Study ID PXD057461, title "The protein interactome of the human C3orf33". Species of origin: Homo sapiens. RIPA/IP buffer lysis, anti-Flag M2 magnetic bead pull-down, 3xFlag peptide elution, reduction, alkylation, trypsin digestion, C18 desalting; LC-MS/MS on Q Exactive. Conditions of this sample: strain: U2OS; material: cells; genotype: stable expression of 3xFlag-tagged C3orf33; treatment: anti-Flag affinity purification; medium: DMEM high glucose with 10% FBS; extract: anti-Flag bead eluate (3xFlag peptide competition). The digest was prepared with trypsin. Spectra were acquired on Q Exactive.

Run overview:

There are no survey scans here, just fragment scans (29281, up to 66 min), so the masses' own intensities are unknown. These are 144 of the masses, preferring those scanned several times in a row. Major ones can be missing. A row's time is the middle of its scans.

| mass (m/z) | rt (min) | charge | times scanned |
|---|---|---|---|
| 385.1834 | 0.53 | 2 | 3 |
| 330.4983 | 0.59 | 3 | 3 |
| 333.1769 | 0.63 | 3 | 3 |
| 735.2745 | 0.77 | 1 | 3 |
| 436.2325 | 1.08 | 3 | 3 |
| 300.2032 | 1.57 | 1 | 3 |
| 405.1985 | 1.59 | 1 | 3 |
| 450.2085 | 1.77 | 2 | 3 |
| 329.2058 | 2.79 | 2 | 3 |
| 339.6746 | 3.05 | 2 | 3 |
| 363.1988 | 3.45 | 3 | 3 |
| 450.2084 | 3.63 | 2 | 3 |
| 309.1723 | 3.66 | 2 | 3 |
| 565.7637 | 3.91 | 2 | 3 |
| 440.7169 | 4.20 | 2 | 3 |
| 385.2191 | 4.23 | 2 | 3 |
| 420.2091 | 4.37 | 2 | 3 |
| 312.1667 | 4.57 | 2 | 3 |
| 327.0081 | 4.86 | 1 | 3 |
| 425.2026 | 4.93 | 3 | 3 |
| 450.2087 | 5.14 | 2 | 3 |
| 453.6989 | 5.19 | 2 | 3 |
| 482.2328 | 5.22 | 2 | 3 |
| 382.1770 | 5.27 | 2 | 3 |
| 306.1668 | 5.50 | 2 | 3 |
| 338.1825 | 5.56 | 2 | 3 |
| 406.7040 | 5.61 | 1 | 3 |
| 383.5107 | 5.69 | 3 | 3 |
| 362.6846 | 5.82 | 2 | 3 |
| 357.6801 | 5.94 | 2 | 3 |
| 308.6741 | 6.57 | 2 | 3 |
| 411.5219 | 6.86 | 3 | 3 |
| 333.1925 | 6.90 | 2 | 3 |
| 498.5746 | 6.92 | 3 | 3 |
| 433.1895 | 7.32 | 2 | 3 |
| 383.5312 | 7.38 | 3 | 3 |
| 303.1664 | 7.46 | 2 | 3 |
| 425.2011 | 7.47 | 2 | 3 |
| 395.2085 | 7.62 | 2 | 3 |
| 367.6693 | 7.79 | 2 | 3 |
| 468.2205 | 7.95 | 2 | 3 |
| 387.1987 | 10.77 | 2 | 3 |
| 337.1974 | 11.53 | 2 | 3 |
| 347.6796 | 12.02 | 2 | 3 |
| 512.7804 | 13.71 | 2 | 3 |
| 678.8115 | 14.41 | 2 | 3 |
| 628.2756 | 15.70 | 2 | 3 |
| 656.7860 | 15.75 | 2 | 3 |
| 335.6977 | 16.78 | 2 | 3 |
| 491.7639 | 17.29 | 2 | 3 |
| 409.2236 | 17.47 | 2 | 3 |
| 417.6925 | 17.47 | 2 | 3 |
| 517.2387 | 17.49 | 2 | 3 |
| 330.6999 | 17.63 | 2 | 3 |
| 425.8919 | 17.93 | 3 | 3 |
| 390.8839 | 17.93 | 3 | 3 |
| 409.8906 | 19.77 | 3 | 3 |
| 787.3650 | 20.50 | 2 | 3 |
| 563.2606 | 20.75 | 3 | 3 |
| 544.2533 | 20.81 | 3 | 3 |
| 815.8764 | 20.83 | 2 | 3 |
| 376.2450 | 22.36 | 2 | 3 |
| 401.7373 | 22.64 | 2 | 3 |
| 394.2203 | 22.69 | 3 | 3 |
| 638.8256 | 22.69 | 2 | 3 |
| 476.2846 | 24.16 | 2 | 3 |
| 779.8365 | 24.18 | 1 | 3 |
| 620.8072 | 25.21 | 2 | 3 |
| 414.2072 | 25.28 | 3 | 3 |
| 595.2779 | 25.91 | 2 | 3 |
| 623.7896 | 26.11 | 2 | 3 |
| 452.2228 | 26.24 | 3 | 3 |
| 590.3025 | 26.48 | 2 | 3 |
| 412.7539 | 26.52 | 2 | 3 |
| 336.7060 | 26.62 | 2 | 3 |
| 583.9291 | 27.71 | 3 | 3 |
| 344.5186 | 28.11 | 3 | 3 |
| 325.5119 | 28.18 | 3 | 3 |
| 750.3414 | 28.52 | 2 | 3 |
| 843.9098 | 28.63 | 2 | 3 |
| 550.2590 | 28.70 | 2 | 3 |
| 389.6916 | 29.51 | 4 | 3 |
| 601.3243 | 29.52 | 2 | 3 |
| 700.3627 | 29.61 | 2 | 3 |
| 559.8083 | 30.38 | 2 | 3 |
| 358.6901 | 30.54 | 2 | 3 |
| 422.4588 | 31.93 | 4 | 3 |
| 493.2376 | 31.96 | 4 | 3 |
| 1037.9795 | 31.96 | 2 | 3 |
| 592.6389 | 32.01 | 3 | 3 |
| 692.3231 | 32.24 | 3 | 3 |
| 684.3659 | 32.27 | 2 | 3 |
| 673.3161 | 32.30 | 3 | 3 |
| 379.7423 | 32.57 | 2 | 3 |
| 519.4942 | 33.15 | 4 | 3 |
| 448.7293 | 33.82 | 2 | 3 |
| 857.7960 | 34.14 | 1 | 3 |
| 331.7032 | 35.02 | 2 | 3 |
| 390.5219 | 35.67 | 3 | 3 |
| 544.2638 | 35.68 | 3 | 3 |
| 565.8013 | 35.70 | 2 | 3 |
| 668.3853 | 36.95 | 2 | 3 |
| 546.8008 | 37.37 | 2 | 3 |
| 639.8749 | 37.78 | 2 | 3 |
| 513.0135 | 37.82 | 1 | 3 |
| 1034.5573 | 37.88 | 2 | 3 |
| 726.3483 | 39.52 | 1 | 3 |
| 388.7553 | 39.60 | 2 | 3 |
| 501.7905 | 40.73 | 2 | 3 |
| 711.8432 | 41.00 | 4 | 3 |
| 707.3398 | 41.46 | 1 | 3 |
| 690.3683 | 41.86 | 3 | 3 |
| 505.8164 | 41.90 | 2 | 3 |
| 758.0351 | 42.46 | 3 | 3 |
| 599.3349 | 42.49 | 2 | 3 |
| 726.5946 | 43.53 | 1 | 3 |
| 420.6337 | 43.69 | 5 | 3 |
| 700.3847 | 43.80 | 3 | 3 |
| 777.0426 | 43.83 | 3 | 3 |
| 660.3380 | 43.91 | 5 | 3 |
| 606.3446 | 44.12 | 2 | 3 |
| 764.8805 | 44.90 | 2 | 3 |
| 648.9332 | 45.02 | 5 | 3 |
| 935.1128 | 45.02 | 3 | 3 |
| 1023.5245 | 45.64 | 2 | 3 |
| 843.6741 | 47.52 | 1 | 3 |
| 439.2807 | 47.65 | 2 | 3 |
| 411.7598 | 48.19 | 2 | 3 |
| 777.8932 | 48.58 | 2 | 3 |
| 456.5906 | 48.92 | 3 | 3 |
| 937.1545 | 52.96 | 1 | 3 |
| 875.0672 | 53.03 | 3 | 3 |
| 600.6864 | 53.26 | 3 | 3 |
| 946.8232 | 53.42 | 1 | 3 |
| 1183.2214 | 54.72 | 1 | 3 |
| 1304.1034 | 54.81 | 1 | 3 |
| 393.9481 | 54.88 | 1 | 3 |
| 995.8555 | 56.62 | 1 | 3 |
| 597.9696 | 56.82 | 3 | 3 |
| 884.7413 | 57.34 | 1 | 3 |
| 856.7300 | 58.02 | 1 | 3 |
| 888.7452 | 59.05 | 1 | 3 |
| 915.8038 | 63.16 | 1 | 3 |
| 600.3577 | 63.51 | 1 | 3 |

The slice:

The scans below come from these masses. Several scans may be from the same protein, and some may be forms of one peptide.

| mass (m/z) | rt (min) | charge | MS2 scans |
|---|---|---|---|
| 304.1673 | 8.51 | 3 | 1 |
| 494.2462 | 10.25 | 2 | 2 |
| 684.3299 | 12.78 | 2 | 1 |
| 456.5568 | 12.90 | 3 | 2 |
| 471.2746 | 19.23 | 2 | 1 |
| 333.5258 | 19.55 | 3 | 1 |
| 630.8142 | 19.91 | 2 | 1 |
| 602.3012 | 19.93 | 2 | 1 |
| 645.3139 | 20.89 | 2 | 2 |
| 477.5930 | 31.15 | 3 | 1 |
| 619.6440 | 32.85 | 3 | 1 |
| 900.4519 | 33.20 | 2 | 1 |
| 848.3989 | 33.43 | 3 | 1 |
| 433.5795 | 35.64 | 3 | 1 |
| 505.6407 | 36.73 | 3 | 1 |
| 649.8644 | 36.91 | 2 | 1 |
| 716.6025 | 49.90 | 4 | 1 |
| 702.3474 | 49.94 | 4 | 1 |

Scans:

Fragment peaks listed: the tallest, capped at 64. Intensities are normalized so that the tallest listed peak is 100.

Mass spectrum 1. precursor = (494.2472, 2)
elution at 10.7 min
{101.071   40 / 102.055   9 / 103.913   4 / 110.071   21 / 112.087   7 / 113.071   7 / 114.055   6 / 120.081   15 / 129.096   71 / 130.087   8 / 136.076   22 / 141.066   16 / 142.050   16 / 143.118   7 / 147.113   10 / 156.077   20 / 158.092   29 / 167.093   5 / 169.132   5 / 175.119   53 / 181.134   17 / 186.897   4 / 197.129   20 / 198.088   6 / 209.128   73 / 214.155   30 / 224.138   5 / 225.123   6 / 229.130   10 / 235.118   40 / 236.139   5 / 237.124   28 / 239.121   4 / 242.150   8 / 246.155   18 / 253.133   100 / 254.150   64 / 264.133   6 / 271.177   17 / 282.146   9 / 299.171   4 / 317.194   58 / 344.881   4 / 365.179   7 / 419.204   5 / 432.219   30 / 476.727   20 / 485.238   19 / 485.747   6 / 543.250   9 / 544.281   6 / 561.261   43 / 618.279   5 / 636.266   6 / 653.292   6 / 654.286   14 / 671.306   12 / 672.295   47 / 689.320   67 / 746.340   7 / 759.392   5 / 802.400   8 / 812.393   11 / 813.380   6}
Peaks accounted for: 175.119 y(1); 246.155 y(2); 317.194 y(3); 432.219 y(4); 561.261 y(5); 689.320 y(6); 802.400 y(7); 299.171 b(2); 671.306 b(5); 813.380 b(7); 229.130 y(2)-NH3; 543.250 y(5)-H2O; 672.295 y(6)-NH3; 282.146 b(2)-NH3; 653.292 b(5)-H2O; 158.092 a(1); 271.177 a(2); 485.238 p-H2O++; 101.071 imm. Q; 102.055 imm. E; 112.087 imm. R-NH3
Putative IDs:
1. (+57.02)-QLQEDAAR (confidence 90%)
Protein: Spectrin beta chain, non-erythrocytic 1 (SPTBN1, Q01082)

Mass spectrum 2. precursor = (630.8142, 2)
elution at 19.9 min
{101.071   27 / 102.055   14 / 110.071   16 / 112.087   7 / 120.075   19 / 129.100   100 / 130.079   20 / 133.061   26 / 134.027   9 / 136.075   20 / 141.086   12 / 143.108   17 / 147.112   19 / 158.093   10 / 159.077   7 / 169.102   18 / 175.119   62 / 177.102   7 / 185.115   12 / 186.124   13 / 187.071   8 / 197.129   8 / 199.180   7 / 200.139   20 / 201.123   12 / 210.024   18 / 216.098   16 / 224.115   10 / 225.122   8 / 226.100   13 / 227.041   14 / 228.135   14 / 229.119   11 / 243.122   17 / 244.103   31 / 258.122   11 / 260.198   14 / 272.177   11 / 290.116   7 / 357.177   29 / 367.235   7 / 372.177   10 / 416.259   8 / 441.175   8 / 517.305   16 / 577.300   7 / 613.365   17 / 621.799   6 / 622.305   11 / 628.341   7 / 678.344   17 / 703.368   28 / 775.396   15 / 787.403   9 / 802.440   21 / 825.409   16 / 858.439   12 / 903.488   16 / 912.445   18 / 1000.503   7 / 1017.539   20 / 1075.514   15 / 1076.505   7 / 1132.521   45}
Peaks accounted for: 175.119 y(1); 416.259 y(3); 517.305 y(4); 703.368 y(5); 802.440 y(6); 903.488 y(7); 1017.539 y(8); 158.093 y(1)-NH3; 1000.503 y(8)-NH3; 441.175 b(4)-H2O; 216.098 a(2); 621.799 p-H2O++; 622.305 p-NH3++; 101.071 imm. Q; 112.087 imm. R-NH3
Putative IDs:
1. DQNTVE(+57.02)TLQR (confidence 90%)
Protein: Spectrin beta chain, non-erythrocytic 1 (SPTBN1, Q01082)

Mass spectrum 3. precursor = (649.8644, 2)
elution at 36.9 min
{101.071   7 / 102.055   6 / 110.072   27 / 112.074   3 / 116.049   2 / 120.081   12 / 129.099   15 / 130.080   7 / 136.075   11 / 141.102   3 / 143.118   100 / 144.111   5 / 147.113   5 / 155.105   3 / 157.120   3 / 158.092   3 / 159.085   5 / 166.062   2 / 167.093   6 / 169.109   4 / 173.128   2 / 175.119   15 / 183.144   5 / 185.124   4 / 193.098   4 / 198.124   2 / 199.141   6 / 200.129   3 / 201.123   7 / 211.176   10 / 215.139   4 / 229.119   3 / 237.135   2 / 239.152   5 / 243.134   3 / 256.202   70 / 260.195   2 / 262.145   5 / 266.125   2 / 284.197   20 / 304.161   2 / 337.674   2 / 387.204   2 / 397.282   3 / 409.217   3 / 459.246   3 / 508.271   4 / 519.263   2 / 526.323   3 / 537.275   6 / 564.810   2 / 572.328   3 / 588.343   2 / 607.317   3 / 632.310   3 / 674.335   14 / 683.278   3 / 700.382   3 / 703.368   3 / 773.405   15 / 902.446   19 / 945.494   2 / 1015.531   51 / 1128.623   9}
Peaks accounted for: 175.119 y(1); 409.217 y(3); 537.275 y(4); 674.335 y(5); 337.674 y(5)++; 773.405 y(6); 387.204 y(6)++; 902.446 y(7); 1015.531 y(8); 508.271 y(8)++; 1128.623 y(9); 564.810 y(9)++; 284.197 b(2); 397.282 b(3); 526.323 b(4); 158.092 y(1)-NH3; 519.263 y(4)-H2O; 143.118 a(1); 256.202 a(2); 201.123 int EV-CO; 215.139 int LE-CO; 229.119 int EV; 237.135 int VH; 243.134 int LE; 266.125 int HQ; 101.071 imm. Q; 102.055 imm. E; 110.072 imm. H; 120.081 imm. F
Putative IDs:
1. (+57.02)-LILEVHQFSR (confidence 85%)
2. other (confidence 15%)
Protein: Spectrin beta chain, non-erythrocytic 1 (SPTBN1, Q01082)

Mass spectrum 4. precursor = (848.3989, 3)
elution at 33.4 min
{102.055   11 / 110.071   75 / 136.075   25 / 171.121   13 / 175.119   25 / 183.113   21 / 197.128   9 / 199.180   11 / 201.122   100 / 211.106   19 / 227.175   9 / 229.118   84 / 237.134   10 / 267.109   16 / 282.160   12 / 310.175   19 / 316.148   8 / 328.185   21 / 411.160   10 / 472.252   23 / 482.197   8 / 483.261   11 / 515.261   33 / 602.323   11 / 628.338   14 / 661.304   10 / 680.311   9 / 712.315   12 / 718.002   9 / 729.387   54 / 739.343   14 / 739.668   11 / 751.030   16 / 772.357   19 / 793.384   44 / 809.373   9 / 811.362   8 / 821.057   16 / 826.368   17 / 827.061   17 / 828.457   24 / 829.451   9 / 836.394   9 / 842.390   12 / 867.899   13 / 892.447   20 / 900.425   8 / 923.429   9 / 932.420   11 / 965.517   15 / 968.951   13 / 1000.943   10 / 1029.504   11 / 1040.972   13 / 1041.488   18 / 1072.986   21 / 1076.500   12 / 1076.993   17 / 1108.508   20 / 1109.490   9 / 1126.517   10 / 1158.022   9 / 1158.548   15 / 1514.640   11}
Peaks accounted for: 175.119 y(1); 793.384 y(6); 892.447 y(7); 1029.504 y(8); 515.261 y(8)++; 1158.548 y(9); 661.304 y(10)++; 811.362 y(13)++; 867.899 y(14)++; 932.420 y(15)++; 1000.943 y(16)++; 1072.986 y(18)++; 1108.508 y(19)++; 1158.022 y(20)++; 772.357 y(20)+++; 229.118 b(2); 328.185 b(3); 809.373 b(8); 1514.640 b(14); 826.368 b(15)++; 628.338 y(5)-CH4SO; 729.387 y(6)-CH4SO; 828.457 y(7)-CH4SO; 483.261 y(8)-CH4SO++; 900.425 y(15)-CH4SO++; 923.429 y(15)-H2O++; 968.951 y(16)-CH4SO++; 1076.500 y(19)-CH4SO++; 211.106 b(2)-H2O; 310.175 b(3)-H2O; 102.055 a(1); 201.122 a(2); 827.061 p-CH4SO+++; 842.390 p-H2O+++; 237.134 int HV; 267.109 int HE; 411.160 int GSHE; 110.071 imm. H; 136.075 imm. Y; 1076.993 y(19)-CH4SO++ isotope
Putative IDs:
1. EVVAGSHELGQDYEHVTM(+15.99)LQER (confidence 99%)
Protein: Spectrin beta chain, non-erythrocytic 1 (SPTBN1, Q01082)

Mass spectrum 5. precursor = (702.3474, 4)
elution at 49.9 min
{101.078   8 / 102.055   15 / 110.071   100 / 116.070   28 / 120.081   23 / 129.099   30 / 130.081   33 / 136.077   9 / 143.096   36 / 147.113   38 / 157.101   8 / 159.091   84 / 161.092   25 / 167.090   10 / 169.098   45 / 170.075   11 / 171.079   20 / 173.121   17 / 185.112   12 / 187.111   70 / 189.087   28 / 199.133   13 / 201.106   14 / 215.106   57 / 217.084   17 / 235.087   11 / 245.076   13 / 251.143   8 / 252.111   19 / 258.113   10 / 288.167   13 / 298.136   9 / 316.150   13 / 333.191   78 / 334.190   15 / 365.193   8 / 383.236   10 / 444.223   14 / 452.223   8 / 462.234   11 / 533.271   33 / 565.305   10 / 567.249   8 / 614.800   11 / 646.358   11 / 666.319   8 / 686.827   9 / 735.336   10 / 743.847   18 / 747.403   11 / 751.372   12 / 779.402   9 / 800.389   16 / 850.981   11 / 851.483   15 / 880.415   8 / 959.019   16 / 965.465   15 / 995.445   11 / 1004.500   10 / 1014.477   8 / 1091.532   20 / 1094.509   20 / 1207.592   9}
Peaks accounted for: 147.113 y(1); 333.191 y(2); 462.234 y(3); 533.271 y(4); 646.358 y(5); 747.403 y(6); 1004.500 y(9); 1091.532 y(10); 614.800 y(11)++; 686.827 y(13)++; 743.847 y(14)++; 800.389 y(15)++; 1014.477 y(19)++; 316.150 b(3); 666.319 b(6); 779.402 b(7); 965.465 b(9); 1094.509 b(10); 1207.592 b(11); 444.223 y(3)-H2O; 735.336 y(14)-NH3++; 298.136 b(3)-H2O; 245.076 int DE; 365.193 int NHL; 452.223 int TVNH; 102.055 imm. E; 110.071 imm. H; 159.091 imm. W
Putative IDs:
1. VDTVNHLADELINSGHSDAATIAEWK (confidence 99%)
Protein: Spectrin beta chain, non-erythrocytic 1 (SPTBN1, Q01082)

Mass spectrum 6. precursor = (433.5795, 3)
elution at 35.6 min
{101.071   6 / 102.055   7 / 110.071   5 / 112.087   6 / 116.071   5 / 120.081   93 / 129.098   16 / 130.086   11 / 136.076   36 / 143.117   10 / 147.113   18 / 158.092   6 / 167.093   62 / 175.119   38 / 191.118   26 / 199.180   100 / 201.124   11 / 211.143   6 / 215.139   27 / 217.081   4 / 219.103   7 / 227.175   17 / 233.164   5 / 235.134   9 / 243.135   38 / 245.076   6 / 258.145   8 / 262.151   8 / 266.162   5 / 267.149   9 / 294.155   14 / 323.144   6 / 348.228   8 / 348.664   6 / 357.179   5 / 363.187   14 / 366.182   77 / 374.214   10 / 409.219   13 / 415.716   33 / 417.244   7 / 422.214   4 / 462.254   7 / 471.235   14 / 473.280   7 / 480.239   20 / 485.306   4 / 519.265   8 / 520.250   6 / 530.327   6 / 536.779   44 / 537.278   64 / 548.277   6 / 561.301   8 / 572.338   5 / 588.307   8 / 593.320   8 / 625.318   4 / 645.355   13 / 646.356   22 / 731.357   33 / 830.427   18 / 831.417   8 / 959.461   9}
The same neutral mass as scan 3, at another charge. A modification may sit on another residue here, which would move the fragments between the two sites. Shared peaks include that scan's y(1), y(3) and y(4).
Peaks accounted for: 175.119 y(1); 262.151 y(2); 409.219 y(3); 537.278 y(4); 731.357 y(5); 366.182 y(5)++; 830.427 y(6); 415.716 y(6)++; 959.461 y(7); 480.239 y(7)++; 536.779 y(8)++; 593.320 y(9)++; 227.175 b(2); 158.092 y(1)-NH3; 519.265 y(4)-H2O; 520.250 y(4)-NH3; 357.179 y(5)-H2O++; 471.235 y(7)-H2O++; 199.180 a(2); 215.139 int LE-CO; 243.135 int LE; 266.162 int VH(+57.02)-CO; 294.155 int VH(+57.02); 323.144 int H(+57.02)Q; 422.214 int VH(+57.02)Q; 101.071 imm. Q; 102.055 imm. E; 110.071 imm. H; 112.087 imm. R-NH3; 120.081 imm. F
Putative IDs:
1. LILEVH(+57.02)QFSR (confidence 90%)
Protein: Spectrin beta chain, non-erythrocytic 1 (SPTBN1, Q01082)

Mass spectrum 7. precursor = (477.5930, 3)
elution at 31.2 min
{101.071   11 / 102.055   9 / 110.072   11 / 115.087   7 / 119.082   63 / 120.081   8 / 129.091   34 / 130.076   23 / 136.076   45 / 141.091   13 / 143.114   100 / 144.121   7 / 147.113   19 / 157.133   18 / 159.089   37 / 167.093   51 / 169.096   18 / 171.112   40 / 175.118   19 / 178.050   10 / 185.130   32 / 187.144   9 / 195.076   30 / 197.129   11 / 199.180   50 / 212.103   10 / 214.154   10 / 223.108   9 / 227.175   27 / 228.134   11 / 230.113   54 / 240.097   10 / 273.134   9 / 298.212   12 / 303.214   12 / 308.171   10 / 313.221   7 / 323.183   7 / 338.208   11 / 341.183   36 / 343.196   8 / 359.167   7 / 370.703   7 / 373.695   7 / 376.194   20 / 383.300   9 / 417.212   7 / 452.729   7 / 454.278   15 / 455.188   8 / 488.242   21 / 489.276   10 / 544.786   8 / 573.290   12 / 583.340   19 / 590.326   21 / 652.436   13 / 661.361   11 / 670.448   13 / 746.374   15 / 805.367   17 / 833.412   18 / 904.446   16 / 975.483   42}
Peaks accounted for: 147.113 y(1); 454.278 y(3); 746.374 y(5); 373.695 y(5)++; 833.412 y(6); 417.212 y(6)++; 904.446 y(7); 452.729 y(7)++; 975.483 y(8); 488.242 y(8)++; 544.786 y(9)++; 230.113 b(2); 343.196 b(3); 323.183 y(2)-H2O; 212.103 b(2)-H2O; 298.212 int ILA; 101.071 imm. Q; 102.055 imm. E; 110.072 imm. H; 136.076 imm. Y
Putative IDs:
1. TQILAASYELH(+57.02)K (confidence 75%)
2. other (confidence 25%)
Protein: Spectrin beta chain, non-erythrocytic 1 (SPTBN1, Q01082), if the peptide is right

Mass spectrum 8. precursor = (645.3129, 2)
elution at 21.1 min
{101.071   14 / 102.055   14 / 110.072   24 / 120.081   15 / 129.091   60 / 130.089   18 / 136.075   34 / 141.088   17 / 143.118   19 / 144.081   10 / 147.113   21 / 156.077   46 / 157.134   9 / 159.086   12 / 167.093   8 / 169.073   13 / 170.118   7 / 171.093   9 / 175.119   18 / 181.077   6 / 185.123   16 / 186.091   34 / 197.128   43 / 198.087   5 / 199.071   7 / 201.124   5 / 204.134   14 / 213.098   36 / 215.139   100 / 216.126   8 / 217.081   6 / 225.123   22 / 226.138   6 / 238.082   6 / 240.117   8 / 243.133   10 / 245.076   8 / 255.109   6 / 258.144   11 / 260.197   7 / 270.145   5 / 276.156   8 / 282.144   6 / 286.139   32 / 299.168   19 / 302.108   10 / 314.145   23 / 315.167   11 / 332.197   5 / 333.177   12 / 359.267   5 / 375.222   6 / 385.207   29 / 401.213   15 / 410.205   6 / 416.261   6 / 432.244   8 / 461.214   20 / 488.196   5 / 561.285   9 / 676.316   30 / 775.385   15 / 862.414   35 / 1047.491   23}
Peaks accounted for: 147.113 y(1); 333.177 y(2); 432.244 y(3); 561.285 y(4); 676.316 y(5); 775.385 y(6); 862.414 y(7); 1047.491 y(9); 243.133 b(2); 315.167 y(2)-H2O; 225.123 b(2)-H2O; 282.144 b(3)-H2O; 410.205 b(4)-H2O; 102.055 a(1); 215.139 a(2); 101.071 imm. Q
Putative IDs:
1. EIGQSVDEVE(+57.02)K (confidence 55%)
2. EIGQSVDE(+57.02)VEK (confidence 15%)
3. other (confidence 30%)
Same sequence; the site is what is uncertain.
Protein: Spectrin beta chain, non-erythrocytic 1 (SPTBN1, Q01082), if the peptide is right

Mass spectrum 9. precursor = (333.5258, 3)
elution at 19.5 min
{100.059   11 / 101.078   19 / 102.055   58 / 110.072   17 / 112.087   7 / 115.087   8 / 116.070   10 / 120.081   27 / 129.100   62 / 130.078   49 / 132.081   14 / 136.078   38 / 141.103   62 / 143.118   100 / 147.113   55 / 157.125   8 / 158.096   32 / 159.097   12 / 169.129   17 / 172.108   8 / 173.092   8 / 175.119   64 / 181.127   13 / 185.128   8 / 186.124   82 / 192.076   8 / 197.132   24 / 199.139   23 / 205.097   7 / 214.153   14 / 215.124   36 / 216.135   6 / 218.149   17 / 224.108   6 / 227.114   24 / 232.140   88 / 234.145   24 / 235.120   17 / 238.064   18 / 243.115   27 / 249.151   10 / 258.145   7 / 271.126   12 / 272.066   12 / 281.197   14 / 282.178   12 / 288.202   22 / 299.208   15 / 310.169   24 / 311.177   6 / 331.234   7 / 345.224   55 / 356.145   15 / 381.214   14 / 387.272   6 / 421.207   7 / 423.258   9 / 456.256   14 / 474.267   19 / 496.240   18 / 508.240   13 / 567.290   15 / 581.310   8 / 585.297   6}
Peaks accounted for: 175.119 y(1); 232.140 y(2); 345.224 y(3); 474.267 y(4); 186.124 b(1); 299.208 b(2); 456.256 y(4)-H2O; 585.297 y(5)-H2O; 281.197 b(2)-H2O; 282.178 b(2)-NH3; 141.103 b(2)-H2O++; 356.145 int PEE; 102.055 imm. E; 112.087 imm. R-NH3
Putative IDs:
1. (+57.02)-KLPEELGR (confidence 55%)
2. K(+57.02)LPEELGR (confidence 30%)
3. other (confidence 15%)
Same sequence; the site is what is uncertain.
Protein: Spectrin beta chain, non-erythrocytic 1 (SPTBN1, Q01082)

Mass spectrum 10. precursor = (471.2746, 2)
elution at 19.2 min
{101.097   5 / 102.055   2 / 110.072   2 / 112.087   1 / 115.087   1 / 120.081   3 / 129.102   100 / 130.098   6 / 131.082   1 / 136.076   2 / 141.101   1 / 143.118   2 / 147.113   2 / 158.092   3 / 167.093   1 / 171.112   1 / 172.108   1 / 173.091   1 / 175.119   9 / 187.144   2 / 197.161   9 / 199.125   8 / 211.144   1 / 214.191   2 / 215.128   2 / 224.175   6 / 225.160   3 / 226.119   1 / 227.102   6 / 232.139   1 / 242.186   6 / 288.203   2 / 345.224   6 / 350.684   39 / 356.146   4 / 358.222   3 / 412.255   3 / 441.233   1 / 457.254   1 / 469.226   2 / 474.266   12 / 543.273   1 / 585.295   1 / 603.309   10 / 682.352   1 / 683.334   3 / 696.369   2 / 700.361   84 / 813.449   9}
Peaks accounted for: 175.119 y(1); 232.139 y(2); 345.224 y(3); 474.266 y(4); 603.309 y(5); 700.361 y(6); 350.684 y(6)++; 813.449 y(7); 242.186 b(2); 158.092 y(1)-NH3; 585.295 y(5)-H2O; 682.352 y(6)-H2O; 683.334 y(6)-NH3; 224.175 b(2)-H2O; 225.160 b(2)-NH3; 214.191 a(2); 143.118 int LG-CO; 171.112 int LG; 211.144 int LP; 227.102 int PE; 356.146 int PEE; 469.226 int LPEE; 102.055 imm. E; 112.087 imm. R-NH3
Putative IDs:
1. KLPEELGR (confidence 99%)
Protein: Spectrin beta chain, non-erythrocytic 1 (SPTBN1, Q01082)

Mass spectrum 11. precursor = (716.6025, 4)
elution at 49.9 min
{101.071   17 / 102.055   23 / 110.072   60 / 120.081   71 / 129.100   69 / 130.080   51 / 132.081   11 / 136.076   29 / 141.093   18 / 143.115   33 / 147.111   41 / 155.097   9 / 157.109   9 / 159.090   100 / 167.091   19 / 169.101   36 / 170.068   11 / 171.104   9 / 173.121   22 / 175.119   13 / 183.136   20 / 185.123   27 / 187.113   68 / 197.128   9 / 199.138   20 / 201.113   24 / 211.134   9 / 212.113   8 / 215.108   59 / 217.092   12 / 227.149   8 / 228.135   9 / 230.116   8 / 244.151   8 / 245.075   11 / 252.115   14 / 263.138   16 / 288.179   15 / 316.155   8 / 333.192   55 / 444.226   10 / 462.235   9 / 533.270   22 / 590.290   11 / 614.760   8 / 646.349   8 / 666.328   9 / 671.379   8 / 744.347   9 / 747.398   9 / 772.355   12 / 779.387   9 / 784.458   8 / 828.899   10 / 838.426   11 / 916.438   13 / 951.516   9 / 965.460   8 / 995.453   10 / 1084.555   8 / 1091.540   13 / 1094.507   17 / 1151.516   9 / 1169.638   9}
Compared with scan 5, this peptide measures about 57.02 Da heavier. The peaks in common include scan 5's b(10), y(1), y(2), y(3), y(4), y(5), y(6) and y(10). Shifted by that mass, divided by the ion's charge: scan 5's y(14)++ to 772.355, y(15)++ to 828.899.
Peaks accounted for: 147.111 y(1); 333.192 y(2); 462.235 y(3); 533.270 y(4); 646.349 y(5); 747.398 y(6); 1091.540 y(10); 772.355 y(14)++; 828.899 y(15)++; 316.155 b(3); 666.328 b(6); 965.460 b(9); 1094.507 b(10); 129.100 y(1)-H2O; 444.226 y(3)-H2O; 102.055 imm. E; 110.072 imm. H; 159.090 imm. W
Putative IDs:
1. VDTVNHLADELINSGH(+57.02)SDAATIAEWK (confidence 70%)
2. other (confidence 30%)
Protein: Spectrin beta chain, non-erythrocytic 1 (SPTBN1, Q01082), if the peptide is right

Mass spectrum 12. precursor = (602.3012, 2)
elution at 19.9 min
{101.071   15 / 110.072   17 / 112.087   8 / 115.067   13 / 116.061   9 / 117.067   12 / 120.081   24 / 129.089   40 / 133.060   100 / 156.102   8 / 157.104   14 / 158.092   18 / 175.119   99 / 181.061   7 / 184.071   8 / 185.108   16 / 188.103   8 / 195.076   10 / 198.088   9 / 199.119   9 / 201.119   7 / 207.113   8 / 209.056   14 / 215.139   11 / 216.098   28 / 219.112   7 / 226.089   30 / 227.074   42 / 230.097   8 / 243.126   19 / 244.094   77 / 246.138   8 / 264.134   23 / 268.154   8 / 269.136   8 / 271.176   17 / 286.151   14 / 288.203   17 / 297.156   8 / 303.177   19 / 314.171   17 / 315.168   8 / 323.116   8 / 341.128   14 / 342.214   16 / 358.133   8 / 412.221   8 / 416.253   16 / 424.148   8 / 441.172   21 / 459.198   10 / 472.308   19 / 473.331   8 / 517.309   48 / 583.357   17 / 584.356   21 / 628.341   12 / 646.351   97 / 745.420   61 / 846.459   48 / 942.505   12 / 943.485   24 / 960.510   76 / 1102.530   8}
Compared with scan 2, the neutral mass is about 57.03 Da lighter. Recurring here: that scan's y(1) and y(4). Moved by the same mass: that scan's y(5) to 646.351, y(6) to 745.420, y(7) to 846.459, y(8) to 960.510.
Peaks accounted for: 175.119 y(1); 303.177 y(2); 517.309 y(4); 646.351 y(5); 745.420 y(6); 846.459 y(7); 960.510 y(8); 244.094 b(2); 358.133 b(3); 158.092 y(1)-NH3; 286.151 y(2)-NH3; 628.341 y(5)-H2O; 315.168 y(5)-NH3++; 942.505 y(8)-H2O; 943.485 y(8)-NH3; 441.172 b(4)-H2O; 216.098 a(2); 215.139 int TL; 101.071 imm. Q; 112.087 imm. R-NH3
Putative IDs:
1. DQNTVETLQR (confidence 99%)
Protein: Spectrin beta chain, non-erythrocytic 1 (SPTBN1, Q01082)

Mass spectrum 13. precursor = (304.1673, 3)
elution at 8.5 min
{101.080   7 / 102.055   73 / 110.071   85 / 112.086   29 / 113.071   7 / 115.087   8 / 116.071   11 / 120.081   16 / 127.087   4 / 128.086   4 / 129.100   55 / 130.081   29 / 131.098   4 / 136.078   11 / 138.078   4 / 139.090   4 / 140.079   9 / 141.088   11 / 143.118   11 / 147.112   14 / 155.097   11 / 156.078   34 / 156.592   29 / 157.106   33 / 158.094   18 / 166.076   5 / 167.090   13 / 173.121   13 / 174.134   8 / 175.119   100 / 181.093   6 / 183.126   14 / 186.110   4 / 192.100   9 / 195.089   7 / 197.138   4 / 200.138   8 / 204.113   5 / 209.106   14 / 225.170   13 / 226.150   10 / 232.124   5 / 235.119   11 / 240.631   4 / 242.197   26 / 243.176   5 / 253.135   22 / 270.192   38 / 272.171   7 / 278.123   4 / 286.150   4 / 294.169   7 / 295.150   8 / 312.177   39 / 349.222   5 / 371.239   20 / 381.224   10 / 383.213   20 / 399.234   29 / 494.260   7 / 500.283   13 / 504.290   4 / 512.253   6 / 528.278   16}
Peaks accounted for: 175.119 y(1); 312.177 y(2); 156.592 y(2)++; 383.213 y(3); 512.253 y(4); 270.192 b(2); 399.234 b(3); 528.278 b(4); 158.094 y(1)-NH3; 294.169 y(2)-H2O; 295.150 y(2)-NH3; 127.087 b(2)-NH3++; 381.224 b(3)-H2O; 242.197 a(2); 371.239 a(3); 500.283 a(4); 102.055 imm. E; 110.071 imm. H; 112.086 imm. R-NH3
Putative IDs:
1. RLEEAHR (confidence 95%)
Protein: Spectrin beta chain, non-erythrocytic 1 (SPTBN1, Q01082)

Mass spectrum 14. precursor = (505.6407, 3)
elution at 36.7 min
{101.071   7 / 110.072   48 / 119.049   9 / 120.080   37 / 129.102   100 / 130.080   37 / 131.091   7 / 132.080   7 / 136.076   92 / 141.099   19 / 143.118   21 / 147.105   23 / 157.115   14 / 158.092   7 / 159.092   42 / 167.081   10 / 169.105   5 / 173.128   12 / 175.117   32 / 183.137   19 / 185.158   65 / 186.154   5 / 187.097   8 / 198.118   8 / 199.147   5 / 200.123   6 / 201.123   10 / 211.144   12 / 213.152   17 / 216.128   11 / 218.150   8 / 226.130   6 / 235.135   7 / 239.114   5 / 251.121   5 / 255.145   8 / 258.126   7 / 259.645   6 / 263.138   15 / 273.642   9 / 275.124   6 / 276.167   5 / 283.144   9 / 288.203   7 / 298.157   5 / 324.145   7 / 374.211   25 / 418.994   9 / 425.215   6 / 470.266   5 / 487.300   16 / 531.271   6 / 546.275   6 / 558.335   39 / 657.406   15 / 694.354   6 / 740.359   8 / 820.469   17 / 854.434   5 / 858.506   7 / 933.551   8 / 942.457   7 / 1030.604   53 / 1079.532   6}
Peaks accounted for: 175.117 y(1); 374.211 y(3); 487.300 y(4); 558.335 y(5); 657.406 y(6); 820.469 y(7); 933.551 y(8); 1030.604 y(9); 858.506 b(8); 158.092 y(1)-NH3; 470.266 y(4)-NH3; 101.071 imm. Q; 136.076 imm. Y
Putative IDs:
1. IVGSKPLYVALAQR (confidence 99%)
Protein: Polyadenylate-binding protein 4 (PABPC4, Q13310)

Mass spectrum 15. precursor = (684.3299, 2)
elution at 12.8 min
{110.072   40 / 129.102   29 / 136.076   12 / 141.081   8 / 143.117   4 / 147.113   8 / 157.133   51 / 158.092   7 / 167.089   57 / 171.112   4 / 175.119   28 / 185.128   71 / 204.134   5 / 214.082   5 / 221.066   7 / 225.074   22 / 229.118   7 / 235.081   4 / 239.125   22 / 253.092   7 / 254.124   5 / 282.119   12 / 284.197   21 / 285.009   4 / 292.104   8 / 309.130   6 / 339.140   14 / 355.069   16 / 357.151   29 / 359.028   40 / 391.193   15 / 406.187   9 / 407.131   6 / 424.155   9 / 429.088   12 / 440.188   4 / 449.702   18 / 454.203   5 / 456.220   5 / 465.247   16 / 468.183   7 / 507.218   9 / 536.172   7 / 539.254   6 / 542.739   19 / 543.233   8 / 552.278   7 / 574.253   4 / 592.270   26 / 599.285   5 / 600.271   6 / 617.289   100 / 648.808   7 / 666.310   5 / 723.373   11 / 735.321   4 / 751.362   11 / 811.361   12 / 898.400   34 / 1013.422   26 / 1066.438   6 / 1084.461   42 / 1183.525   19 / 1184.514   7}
Peaks accounted for: 175.119 y(1); 391.193 y(3); 617.289 y(5); 811.361 y(6); 406.187 y(6)++; 898.400 y(7); 449.702 y(7)++; 1013.422 y(8); 507.218 y(8)++; 1084.461 y(9); 542.739 y(9)++; 1183.525 y(10); 592.270 y(10)++; 648.808 y(11)++; 185.128 b(2); 284.197 b(3); 751.362 b(7); 158.092 y(1)-NH3; 599.285 y(5)-H2O; 600.271 y(5)-NH3; 1066.438 y(9)-H2O; 157.133 a(2); 723.373 a(7); 143.117 int VA-CO; 171.112 int VA; 254.124 int SH(+57.02)-CO; 282.119 int SH(+57.02); 468.183 int ADSH(+57.02); 110.072 imm. H
Putative IDs:
1. ALVADSH(+57.02)PESER (confidence 90%)
Protein: Spectrin beta chain, non-erythrocytic 1 (SPTBN1, Q01082)

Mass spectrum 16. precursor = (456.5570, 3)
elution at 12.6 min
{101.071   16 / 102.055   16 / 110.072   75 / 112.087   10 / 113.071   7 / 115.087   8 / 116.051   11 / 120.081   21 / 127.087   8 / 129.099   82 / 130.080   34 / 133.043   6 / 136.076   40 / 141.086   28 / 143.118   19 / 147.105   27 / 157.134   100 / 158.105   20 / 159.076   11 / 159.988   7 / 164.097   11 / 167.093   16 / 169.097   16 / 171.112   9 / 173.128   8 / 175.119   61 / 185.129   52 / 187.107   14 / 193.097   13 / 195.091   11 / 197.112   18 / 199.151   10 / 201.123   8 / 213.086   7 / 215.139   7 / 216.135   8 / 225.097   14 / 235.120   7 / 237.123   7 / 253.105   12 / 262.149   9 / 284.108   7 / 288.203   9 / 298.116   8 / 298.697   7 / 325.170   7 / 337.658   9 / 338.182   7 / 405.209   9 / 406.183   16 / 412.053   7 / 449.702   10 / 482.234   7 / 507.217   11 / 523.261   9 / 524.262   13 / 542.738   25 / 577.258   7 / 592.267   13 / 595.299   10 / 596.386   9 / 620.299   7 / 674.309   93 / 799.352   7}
Peaks accounted for: 175.119 y(1); 577.258 y(4); 674.309 y(5); 337.658 y(5)++; 406.183 y(6)++; 449.702 y(7)++; 507.217 y(8)++; 542.738 y(9)++; 592.267 y(10)++; 185.129 b(2); 157.134 a(2); 143.118 int VA-CO; 171.112 int VA; 225.097 int SH; 235.120 int HP; 102.055 imm. E; 110.072 imm. H; 112.087 imm. R-NH3
Putative IDs:
1. ALVADSHPE(+57.02)SER (confidence 40%)
2. ALVADSHPESE(+57.02)R (confidence 35%)
3. other (confidence 25%)
Same sequence; the site is what is uncertain.
Protein: Spectrin beta chain, non-erythrocytic 1 (SPTBN1, Q01082), if the peptide is right

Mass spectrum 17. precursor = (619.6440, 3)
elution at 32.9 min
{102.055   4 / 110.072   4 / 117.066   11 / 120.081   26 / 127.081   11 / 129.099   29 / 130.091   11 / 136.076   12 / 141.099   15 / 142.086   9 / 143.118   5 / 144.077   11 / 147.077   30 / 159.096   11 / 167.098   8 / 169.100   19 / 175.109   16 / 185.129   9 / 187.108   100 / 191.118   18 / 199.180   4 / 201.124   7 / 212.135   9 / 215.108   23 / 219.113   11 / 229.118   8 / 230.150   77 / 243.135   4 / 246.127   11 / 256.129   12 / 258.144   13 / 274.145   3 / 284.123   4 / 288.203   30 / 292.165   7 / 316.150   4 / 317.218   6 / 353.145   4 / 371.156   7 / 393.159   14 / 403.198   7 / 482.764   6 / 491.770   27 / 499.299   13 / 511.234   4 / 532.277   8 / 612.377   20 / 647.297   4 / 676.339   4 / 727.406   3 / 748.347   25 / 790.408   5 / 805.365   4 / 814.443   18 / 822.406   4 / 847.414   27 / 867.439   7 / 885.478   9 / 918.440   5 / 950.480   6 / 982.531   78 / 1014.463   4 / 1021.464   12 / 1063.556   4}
Peaks accounted for: 317.218 y(3); 867.439 y(7); 1014.463 y(8); 950.480 y(8)-CH4SO; 676.339 y(11)-H2O++; 284.123 b(3)-H2O; 371.156 b(4)-H2O; 187.108 a(2); 102.055 imm. E; 110.072 imm. H
Putative IDs:
1. DVSSVELLM(+15.99)NNH(+57.02)QGIK (confidence 35%)
2. other (confidence 65%)
Protein: Spectrin beta chain, non-erythrocytic 1 (SPTBN1, Q01082), if the peptide is right

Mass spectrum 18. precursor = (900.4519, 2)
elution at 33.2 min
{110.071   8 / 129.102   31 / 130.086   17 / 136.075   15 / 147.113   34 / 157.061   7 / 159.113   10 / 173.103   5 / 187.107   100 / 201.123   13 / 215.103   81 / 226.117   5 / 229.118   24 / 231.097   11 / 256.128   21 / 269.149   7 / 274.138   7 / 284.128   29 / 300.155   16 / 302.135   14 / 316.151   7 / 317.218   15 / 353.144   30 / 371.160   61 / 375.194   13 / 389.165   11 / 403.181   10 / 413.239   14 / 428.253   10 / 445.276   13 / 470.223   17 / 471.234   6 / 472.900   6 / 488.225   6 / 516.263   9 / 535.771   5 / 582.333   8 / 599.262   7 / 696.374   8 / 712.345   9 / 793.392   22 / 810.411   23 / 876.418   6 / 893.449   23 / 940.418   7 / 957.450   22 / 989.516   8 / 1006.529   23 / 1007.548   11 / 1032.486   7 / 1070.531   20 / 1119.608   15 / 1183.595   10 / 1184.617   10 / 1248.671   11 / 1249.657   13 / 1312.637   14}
Peaks accounted for: 147.113 y(1); 317.218 y(3); 445.276 y(4); 582.333 y(5); 696.374 y(6); 810.411 y(7); 957.450 y(8); 1070.531 y(9); 535.771 y(9)++; 1183.595 y(10); 1312.637 y(11); 793.392 y(14)++; 215.103 b(2); 302.135 b(3); 389.165 b(4); 488.225 b(5); 129.102 y(1)-H2O; 130.086 y(1)-NH3; 428.253 y(4)-NH3; 893.449 y(8)-CH4SO; 940.418 y(8)-NH3; 1248.671 y(11)-CH4SO; 284.128 b(3)-H2O; 371.160 b(4)-H2O; 470.223 b(5)-H2O; 599.262 b(6)-H2O; 712.345 b(7)-H2O; 187.107 a(2); 274.138 a(3); 201.123 int VE-CO; 229.118 int VE; 316.151 int SVE; 403.181 int SSVE; 110.071 imm. H
Putative IDs:
1. DVSSVELLM(+15.99)NNHQGIK (confidence 99%)
Protein: Spectrin beta chain, non-erythrocytic 1 (SPTBN1, Q01082)

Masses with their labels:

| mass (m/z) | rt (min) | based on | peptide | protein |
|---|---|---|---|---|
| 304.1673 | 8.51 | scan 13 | RLEEAHR | SPTBN1 |
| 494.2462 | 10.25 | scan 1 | (+57.02)-QLQEDAAR | SPTBN1 |
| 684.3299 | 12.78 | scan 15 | ALVADSH(+57.02)PESER | SPTBN1 |
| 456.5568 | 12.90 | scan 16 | ALVADSHPE(+57.02)SER (only a guess) | SPTBN1, if the peptide is right |
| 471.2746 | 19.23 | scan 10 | KLPEELGR | SPTBN1 |
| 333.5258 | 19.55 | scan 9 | (+57.02)-KLPEELGR (site uncertain) | SPTBN1 |
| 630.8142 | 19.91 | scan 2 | DQNTVE(+57.02)TLQR | SPTBN1 |
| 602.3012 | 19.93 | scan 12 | DQNTVETLQR | SPTBN1 |
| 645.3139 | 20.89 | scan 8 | EIGQSVDEVE(+57.02)K (uncertain) | SPTBN1, if the peptide is right |
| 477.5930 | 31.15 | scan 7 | TQILAASYELH(+57.02)K (uncertain) | SPTBN1, if the peptide is right |
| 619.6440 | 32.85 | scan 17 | DVSSVELLM(+15.99)NNH(+57.02)QGIK (only a guess) | SPTBN1, if the peptide is right |
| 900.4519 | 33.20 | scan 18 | DVSSVELLM(+15.99)NNHQGIK | SPTBN1 |
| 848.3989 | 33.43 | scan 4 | EVVAGSHELGQDYEHVTM(+15.99)LQER | SPTBN1 |
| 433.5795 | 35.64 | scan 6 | LILEVH(+57.02)QFSR | SPTBN1 |
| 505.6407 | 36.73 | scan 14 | IVGSKPLYVALAQR | PABPC4 |
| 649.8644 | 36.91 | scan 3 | (+57.02)-LILEVHQFSR | SPTBN1 |
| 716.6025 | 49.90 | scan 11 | VDTVNHLADELINSGH(+57.02)SDAATIAEWK (uncertain) | SPTBN1, if the peptide is right |
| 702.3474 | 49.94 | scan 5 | VDTVNHLADELINSGHSDAATIAEWK | SPTBN1 |

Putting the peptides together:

- Scans 1, 2, 3, 4, 5, 6, 9, 10, 12, 13, 15 and 18: 9 peptides of Spectrin beta chain, non-erythrocytic 1 (SPTBN1, Q01082). These scans cover residues 1587-1593, 1657-1668, 1718-1739, 1755-1780, 1827-1844, 1862-1869, 1942-1957 and 2015-2024 of its 2364 residues. Scans 7, 8, 11, 16 and 17 may belong here too.